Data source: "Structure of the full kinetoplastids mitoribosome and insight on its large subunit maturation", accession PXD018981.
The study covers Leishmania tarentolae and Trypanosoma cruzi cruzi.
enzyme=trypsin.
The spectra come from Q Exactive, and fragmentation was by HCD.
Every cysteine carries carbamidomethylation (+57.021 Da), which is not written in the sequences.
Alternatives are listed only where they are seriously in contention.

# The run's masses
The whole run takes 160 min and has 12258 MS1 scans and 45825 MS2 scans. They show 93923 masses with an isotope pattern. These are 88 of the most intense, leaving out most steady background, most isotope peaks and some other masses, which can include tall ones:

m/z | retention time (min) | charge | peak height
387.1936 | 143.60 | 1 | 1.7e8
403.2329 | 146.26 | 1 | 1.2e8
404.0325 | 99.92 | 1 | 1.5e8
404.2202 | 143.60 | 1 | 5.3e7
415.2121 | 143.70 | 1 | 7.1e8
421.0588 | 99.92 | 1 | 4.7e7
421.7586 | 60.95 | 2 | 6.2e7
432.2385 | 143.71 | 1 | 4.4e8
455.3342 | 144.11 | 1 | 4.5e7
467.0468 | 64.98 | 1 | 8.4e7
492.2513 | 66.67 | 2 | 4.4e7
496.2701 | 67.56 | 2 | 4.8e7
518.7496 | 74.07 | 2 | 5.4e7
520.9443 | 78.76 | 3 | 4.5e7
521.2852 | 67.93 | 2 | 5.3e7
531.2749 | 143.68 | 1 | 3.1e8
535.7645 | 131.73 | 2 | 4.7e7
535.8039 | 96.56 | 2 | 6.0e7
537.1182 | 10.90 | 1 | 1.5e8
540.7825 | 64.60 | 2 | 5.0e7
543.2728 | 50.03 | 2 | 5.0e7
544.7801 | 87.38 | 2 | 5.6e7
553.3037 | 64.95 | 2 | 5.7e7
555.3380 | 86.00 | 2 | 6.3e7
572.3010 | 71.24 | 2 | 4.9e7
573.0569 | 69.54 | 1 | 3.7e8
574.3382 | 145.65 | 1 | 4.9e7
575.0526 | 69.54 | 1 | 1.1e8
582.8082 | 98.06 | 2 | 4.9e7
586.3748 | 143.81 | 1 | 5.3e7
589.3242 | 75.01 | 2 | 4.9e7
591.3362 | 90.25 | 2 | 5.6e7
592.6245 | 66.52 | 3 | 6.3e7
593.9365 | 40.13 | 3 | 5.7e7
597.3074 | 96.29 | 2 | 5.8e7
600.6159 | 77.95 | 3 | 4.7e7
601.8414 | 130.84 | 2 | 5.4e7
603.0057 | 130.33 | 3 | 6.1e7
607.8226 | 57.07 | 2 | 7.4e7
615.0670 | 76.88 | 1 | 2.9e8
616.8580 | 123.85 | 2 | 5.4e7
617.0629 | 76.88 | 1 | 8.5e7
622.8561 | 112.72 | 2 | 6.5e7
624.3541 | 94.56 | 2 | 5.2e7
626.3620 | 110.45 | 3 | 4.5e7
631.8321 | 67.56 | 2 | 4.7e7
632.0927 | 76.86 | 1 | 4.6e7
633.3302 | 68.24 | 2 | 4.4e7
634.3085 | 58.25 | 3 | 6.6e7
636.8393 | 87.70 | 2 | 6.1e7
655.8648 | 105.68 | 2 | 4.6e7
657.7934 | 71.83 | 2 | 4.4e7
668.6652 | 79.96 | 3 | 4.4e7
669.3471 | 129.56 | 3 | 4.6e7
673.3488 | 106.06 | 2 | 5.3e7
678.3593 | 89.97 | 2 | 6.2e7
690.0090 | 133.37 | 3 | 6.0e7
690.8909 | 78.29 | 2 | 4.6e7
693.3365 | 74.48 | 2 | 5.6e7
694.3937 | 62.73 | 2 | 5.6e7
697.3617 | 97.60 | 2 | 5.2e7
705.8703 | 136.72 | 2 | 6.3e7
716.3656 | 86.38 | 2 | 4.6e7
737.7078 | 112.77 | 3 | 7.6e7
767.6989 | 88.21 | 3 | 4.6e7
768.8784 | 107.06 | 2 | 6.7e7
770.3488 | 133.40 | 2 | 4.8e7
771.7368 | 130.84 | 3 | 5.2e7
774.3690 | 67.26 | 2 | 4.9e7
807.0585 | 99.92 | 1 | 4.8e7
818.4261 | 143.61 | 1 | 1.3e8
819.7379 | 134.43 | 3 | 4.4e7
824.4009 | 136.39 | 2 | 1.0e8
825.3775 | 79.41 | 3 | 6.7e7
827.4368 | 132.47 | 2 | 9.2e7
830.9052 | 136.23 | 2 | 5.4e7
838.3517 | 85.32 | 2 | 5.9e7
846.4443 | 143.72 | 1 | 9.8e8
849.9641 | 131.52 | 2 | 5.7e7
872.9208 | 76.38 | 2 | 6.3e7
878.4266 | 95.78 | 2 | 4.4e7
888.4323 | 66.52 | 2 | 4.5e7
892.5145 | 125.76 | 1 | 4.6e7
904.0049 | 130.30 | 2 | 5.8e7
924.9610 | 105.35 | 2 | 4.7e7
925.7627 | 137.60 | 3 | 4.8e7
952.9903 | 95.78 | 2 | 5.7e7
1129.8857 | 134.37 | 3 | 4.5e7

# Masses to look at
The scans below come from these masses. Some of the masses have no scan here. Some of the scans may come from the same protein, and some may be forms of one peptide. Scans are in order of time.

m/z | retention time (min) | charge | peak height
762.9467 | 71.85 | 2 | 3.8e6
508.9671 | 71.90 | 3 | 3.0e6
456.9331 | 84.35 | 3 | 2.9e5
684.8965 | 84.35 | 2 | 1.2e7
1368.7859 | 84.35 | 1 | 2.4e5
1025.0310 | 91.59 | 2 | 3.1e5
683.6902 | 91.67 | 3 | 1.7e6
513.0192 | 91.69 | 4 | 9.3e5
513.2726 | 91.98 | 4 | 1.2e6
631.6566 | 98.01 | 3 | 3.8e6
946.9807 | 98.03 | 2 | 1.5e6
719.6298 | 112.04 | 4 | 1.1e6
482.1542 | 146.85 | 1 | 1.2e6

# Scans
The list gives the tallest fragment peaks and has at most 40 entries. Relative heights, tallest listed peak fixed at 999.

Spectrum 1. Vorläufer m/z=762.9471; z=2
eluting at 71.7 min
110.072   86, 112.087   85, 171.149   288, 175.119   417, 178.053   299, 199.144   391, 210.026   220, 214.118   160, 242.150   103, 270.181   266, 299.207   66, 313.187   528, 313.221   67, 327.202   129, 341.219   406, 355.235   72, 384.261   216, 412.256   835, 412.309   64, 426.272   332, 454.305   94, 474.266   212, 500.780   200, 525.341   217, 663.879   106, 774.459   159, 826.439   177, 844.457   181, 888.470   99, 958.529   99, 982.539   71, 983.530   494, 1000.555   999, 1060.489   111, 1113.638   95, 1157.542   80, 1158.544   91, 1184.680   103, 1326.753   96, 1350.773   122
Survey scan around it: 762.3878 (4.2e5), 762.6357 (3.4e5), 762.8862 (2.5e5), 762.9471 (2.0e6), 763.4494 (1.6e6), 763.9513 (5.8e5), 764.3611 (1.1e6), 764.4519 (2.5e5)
Assignments: y9 = 1000.555 | b5 = 412.256 | VAAA internal = 313.187 | y9-17 = 983.530 | y1 = 175.119 | b4 = 341.219 | b2 = 199.144 | a2 = 171.149 | b3 = 270.181 | b6 = 525.341 | a5 = 384.261 | y9^2 = 500.780 | AAA internal = 214.118 | y7 = 774.459 | AAAI internal = 327.202 | b14 = 1350.773 | y13^2 = 663.879 | VAA internal = 242.150 | y11 = 1184.680 | y13 = 1326.753 | y10 = 1113.638 | immonium R-17 = 112.087 | y9-18 = 982.539 | a4 = 313.221
Suggested sequence: VVAAAIPETGVSVRR
Chance of being right: 99%

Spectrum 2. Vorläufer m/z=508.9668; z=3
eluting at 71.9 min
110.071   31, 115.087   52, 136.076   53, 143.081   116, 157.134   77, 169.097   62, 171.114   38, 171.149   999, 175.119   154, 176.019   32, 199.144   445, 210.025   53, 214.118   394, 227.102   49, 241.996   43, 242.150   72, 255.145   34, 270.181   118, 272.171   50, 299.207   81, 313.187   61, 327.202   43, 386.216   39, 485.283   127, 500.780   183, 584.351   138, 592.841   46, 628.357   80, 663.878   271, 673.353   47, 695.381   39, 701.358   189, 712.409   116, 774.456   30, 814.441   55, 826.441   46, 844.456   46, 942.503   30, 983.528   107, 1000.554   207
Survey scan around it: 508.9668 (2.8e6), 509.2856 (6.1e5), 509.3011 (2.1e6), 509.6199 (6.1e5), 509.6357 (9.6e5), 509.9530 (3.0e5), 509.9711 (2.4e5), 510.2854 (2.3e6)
The same neutral mass as scan 1, at another charge and at about the same time. Shared peaks include that scan's b2, b3, y1, y7, y9, y9^2 and y13^2.
Assignments: a2 = 171.149 | b2 = 199.144 | AAA internal = 214.118 | y13^2 = 663.878 | y9 = 1000.554 | y9^2 = 500.780 | y1 = 175.119 | b3 = 270.181 | AA internal = 143.081 | y9-17 = 983.528 | y12^2 = 628.357 | VAA internal = 242.150 | VAAA internal = 313.187 | AA-28 internal = 115.087 | PE internal = 227.102 | y11^2 = 592.841 | AAAI internal = 327.202 | VA internal = 171.114 | y7 = 774.456
Suggested sequence: VVAAAIPETGVSVRR
Chance of being right: 90%
Probable co-eluting peptide: TSRDLGAIQVVNPR, charge 3, m/z 509.29; its peaks: y2 = 272.171 | y3 = 386.216 | y4 = 485.283 | y5 = 584.351 | b7 = 701.358 | y6 = 712.409 | b8 = 814.441 | b9 = 942.503

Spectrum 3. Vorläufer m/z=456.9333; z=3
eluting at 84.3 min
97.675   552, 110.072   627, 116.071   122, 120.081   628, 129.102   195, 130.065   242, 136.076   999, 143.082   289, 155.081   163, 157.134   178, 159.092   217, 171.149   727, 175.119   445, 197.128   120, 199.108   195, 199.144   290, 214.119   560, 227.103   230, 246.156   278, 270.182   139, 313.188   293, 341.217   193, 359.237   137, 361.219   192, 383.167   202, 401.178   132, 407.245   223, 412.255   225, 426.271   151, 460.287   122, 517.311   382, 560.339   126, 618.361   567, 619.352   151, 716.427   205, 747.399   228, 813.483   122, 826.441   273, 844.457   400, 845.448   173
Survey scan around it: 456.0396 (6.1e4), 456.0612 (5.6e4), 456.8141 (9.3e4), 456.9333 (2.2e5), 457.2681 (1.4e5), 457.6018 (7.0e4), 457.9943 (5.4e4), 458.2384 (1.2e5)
Relative to scan 2, the neutral mass is about 156.10 Da lighter. Shared peaks include scan 2's b2, b3 and y1. Shifted by that mass: that scan's y7 to 618.361 (y6 here), y9 to 844.457 (y8 here).
Assignments: a2 = 171.149 | y6 = 618.361 | AAA internal = 214.119 | y1 = 175.119 | y8 = 844.457 | y5 = 517.311 | VAAA internal = 313.188 | b2 = 199.144 | y8-18 = 826.441 | y7 = 747.399 | b5 = 412.255 | b4 = 341.217 | y3 = 361.219 | b3 = 270.182 | y4 = 460.287
Suggested sequence: VVAAAIPETGVSVR
Chance of being right: 99%

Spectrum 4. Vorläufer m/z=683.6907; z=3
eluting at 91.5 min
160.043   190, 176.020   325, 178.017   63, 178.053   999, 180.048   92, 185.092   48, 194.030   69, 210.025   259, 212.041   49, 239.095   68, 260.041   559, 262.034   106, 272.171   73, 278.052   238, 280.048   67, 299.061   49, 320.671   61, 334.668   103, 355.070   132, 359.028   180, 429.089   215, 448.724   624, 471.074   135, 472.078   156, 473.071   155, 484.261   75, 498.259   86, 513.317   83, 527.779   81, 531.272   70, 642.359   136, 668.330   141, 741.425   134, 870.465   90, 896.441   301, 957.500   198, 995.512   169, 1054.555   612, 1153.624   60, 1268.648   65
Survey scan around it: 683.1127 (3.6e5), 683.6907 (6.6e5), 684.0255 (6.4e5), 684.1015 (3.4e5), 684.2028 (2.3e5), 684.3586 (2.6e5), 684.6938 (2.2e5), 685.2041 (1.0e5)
Assignments: b7^2 = 448.724 | y9 = 1054.555 | b7 = 896.441 | y8 = 957.500 | b8 = 995.512 | b5 = 668.330 | y5 = 642.359 | y6 = 741.425 | b5^2 = 334.668 | y7 = 870.465 | b8^2 = 498.259 | y4 = 513.317 | y9^2 = 527.779 | y2 = 272.171 | b4 = 531.272 | y11 = 1268.648 | y10 = 1153.624 | PS internal = 185.092
Suggested sequence: RLTCHLDVPSEVELQPR
Chance of being right: 99%

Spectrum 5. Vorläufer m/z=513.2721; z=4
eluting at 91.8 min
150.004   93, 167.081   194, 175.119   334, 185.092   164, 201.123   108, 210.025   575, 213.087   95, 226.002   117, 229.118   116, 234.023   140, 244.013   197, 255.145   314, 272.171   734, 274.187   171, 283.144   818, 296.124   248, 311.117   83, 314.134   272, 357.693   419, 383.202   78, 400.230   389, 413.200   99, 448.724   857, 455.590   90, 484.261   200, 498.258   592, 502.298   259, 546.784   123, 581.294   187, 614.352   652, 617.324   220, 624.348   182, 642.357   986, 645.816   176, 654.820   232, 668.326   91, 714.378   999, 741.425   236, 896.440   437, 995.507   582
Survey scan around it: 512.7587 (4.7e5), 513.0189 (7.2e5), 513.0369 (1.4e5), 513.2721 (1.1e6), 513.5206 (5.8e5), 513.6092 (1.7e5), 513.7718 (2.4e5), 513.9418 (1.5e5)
Assignments: y5 = 642.357 | b7^2 = 448.724 | y2 = 272.171 | b8^2 = 498.258 | b8 = 995.507 | b7 = 896.440 | y3 = 400.230 | y1 = 175.119 | y2-17 = 255.145 | PSE internal = 314.134 | PSE-18 internal = 296.124 | y6 = 741.425 | b11^2 = 654.820 | PS-18 internal = 167.081 | b10-18^2 = 581.294 | y5-18 = 624.348 | b11-18^2 = 645.816 | PS internal = 185.092 | b9^2 = 546.784 | LD internal = 229.118 | LD-28 internal = 201.123 | VPSE internal = 413.200 | b5 = 668.326 | y3-17 = 383.202
Suggested sequence: RLTCHLDVPSEVELQPR picked at isotope +1
Chance of being right: 99%

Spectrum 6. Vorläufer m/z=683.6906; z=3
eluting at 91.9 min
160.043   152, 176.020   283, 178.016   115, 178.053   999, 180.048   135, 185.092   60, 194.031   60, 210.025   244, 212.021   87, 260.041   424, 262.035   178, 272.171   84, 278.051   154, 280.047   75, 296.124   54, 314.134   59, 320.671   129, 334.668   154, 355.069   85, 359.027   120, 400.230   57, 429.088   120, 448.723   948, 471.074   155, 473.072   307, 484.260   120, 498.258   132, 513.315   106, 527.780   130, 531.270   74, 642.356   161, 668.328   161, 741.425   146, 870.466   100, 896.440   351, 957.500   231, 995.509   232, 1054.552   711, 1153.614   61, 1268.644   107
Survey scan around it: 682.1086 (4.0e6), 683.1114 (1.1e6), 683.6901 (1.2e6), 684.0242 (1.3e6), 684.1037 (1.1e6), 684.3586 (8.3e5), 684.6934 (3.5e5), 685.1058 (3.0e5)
The same precursor as scan 4 and at about the same time. Recurring here: scan 4's y5, y6, y7, y8, y9, y9^2, y10 and y11.
Assignments: b7^2 = 448.723 | y9 = 1054.552 | b7 = 896.440 | b8 = 995.509 | y8 = 957.500 | b5 = 668.328 | y5 = 642.356 | b5^2 = 334.668 | y6 = 741.425 | b8^2 = 498.258 | y9^2 = 527.780 | y11 = 1268.644 | y4 = 513.315 | y7 = 870.466 | y2 = 272.171 | b4 = 531.270 | y10 = 1153.614 | PS internal = 185.092 | PSE internal = 314.134 | y3 = 400.230 | PSE-18 internal = 296.124
Suggested sequence: RLTCHLDVPSEVELQPR
Chance of being right: 99%

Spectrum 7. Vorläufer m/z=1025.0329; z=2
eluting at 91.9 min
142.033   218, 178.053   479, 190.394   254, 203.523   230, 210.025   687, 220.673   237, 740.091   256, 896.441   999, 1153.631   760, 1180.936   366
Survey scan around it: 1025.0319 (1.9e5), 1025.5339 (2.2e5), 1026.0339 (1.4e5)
Assignments: b7 = 896.441 | y10 = 1153.631
Suggested sequence: RLTCHLDVPSEVELQPR
Chance of being right: 60%

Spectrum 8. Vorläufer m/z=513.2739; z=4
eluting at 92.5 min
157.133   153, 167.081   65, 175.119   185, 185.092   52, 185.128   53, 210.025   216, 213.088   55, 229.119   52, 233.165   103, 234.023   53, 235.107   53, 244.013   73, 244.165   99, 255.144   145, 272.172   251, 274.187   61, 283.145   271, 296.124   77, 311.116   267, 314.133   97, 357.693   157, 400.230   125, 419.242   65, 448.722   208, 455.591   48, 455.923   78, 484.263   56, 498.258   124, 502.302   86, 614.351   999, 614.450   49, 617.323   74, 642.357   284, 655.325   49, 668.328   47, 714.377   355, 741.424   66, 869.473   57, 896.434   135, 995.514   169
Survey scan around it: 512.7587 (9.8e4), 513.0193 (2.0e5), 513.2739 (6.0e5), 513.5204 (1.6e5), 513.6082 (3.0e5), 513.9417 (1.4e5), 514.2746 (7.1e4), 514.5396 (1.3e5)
Assignments: y5 = 642.357 | y2 = 272.172 | b7^2 = 448.722 | y1 = 175.119 | b8 = 995.514 | y2-17 = 255.144 | b7 = 896.434 | y3 = 400.230 | b8^2 = 498.258 | PSE internal = 314.133 | PSE-18 internal = 296.124 | y6 = 741.424 | PSEVEL internal = 655.325 | b5 = 668.328
Suggested sequence: RLTCHLDVPSEVELQPR picked at isotope +1
Chance of being right: 90%

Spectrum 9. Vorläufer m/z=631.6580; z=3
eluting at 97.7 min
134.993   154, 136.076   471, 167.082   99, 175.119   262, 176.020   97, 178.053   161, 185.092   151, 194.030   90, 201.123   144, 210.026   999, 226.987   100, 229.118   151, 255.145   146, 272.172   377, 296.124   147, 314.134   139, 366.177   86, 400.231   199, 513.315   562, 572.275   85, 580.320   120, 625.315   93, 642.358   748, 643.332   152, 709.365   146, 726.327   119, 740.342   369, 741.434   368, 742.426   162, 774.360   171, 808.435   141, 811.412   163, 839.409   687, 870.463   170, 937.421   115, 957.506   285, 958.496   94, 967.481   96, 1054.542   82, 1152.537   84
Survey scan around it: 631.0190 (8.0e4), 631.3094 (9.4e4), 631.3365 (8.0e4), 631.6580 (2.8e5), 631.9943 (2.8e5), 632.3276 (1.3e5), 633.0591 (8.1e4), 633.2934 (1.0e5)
Compared with scan 6, the neutral mass is about 156.10 Da lighter. The peaks in common include scan 6's y2, y3, y4, y5, y7 and y8. Moved by the same mass: scan 6's b7 to 740.342 (b6 here), b8 to 839.409 (b7 here).
Assignments: y5 = 642.358 | b7 = 839.409 | y4 = 513.315 | y2 = 272.172 | b6 = 740.342 | y8 = 957.506 | y1 = 175.119 | y3 = 400.231 | y7 = 870.463 | a7 = 811.412 | LD internal = 229.118 | PS internal = 185.092 | PSE-18 internal = 296.124 | y2-17 = 255.145 | LD-28 internal = 201.123 | PSE internal = 314.134 | PS-18 internal = 167.082 | b5 = 625.315 | HLD internal = 366.177 | b10 = 1152.537
Suggested sequence: LTCHLDVPSEVELQPR
Chance of being right: 99%

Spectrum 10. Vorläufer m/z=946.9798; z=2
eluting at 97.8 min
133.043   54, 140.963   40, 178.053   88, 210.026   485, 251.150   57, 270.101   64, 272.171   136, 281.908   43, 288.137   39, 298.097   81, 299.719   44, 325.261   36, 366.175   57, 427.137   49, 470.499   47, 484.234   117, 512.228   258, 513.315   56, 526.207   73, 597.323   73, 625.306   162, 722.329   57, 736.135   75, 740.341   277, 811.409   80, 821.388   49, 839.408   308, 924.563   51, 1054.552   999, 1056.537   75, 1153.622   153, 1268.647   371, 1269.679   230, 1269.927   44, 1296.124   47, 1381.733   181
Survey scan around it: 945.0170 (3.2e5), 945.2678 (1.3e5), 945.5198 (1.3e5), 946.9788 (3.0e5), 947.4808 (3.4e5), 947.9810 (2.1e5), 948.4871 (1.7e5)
Same neutral mass as scan 9, at another charge and at about the same time. Recurring here: that scan's b6, b7, y2 and y4.
Assignments: y9 = 1054.552 | y11 = 1268.647 | b7 = 839.408 | b6 = 740.341 | b4 = 512.228 | y12 = 1381.733 | y10 = 1153.622 | y2 = 272.171 | a4 = 484.234 | CH internal = 298.097 | a7 = 811.409 | CHLD internal = 526.207 | CH-28 internal = 270.101 | HLD internal = 366.175 | b6-18 = 722.329 | HL internal = 251.150 | y4 = 513.315 | immonium C(cam) = 133.043
Suggested sequence: LTCHLDVPSEVELQPR
Chance of being right: 90%

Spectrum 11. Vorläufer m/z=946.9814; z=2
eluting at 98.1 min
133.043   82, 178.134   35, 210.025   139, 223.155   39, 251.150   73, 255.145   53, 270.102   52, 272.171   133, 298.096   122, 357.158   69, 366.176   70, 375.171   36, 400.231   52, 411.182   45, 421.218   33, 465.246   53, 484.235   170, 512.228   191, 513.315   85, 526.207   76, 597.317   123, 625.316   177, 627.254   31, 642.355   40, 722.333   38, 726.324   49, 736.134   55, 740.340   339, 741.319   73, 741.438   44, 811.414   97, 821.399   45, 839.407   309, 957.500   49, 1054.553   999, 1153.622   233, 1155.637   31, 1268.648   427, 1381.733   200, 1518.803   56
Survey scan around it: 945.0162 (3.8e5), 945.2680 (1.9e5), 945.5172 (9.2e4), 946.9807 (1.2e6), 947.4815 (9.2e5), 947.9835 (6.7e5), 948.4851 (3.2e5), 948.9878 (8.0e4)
The same precursor as scan 10 and at about the same time. Recurring here: scan 10's b6, b7, y2, y4, y9, y10, y11 and y12.
Assignments: y9 = 1054.553 | y11 = 1268.648 | b6 = 740.340 | b7 = 839.407 | y10 = 1153.622 | y12 = 1381.733 | b4 = 512.228 | b5 = 625.316 | a4 = 484.235 | y2 = 272.171 | a5 = 597.317 | CH internal = 298.096 | a7 = 811.414 | y4 = 513.315 | immonium C(cam) = 133.043 | CHLD internal = 526.207 | HL internal = 251.150 | HLD internal = 366.176 | b3-18 = 357.158 | y13 = 1518.803 | y2-17 = 255.145 | HLDV internal = 465.246 | y3 = 400.231 | CH-28 internal = 270.102 | y8 = 957.500 | CHL internal = 411.182 | b7-18 = 821.399 | y5 = 642.355 | HL-28 internal = 223.155 | b6-18 = 722.333 | b3 = 375.171
Suggested sequence: LTCHLDVPSEVELQPR
Chance of being right: 99%

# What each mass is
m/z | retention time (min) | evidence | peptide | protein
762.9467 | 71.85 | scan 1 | VVAAAIPETGVSVRR | tRNA pseudouridine synthase A-like protein (A0A640KFM5)
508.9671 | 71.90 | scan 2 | VVAAAIPETGVSVRR | tRNA pseudouridine synthase A-like protein (A0A640KFM5)
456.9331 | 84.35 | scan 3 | VVAAAIPETGVSVR | tRNA pseudouridine synthase A-like protein (A0A640KFM5)
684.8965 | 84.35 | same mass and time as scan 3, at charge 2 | VVAAAIPETGVSVR | tRNA pseudouridine synthase A-like protein (A0A640KFM5)
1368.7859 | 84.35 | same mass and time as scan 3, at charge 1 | VVAAAIPETGVSVR | tRNA pseudouridine synthase A-like protein (A0A640KFM5)
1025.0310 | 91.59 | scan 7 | RLTCHLDVPSEVELQPR (uncertain) | tRNA pseudouridine synthase A-like protein (A0A640KFM5), if the peptide is right
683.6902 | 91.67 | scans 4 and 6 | RLTCHLDVPSEVELQPR | tRNA pseudouridine synthase A-like protein (A0A640KFM5)
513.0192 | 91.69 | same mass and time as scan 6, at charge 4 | RLTCHLDVPSEVELQPR | tRNA pseudouridine synthase A-like protein (A0A640KFM5)
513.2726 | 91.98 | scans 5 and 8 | RLTCHLDVPSEVELQPR picked at isotope +1 | tRNA pseudouridine synthase A-like protein (A0A640KFM5)
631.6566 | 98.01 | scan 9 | LTCHLDVPSEVELQPR | tRNA pseudouridine synthase A-like protein (A0A640KFM5)
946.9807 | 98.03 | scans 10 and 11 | LTCHLDVPSEVELQPR | tRNA pseudouridine synthase A-like protein (A0A640KFM5)
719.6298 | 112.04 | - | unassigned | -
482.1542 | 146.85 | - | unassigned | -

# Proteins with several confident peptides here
- Scans 1, 2, 3, 4, 5, 6, 8, 9, 10 and 11: 4 peptides of tRNA pseudouridine synthase A-like protein (LtaPh_1909300, A0A640KFM5). These scans cover residues 356-386 of its 681 residues. Scan 7 may belong here too.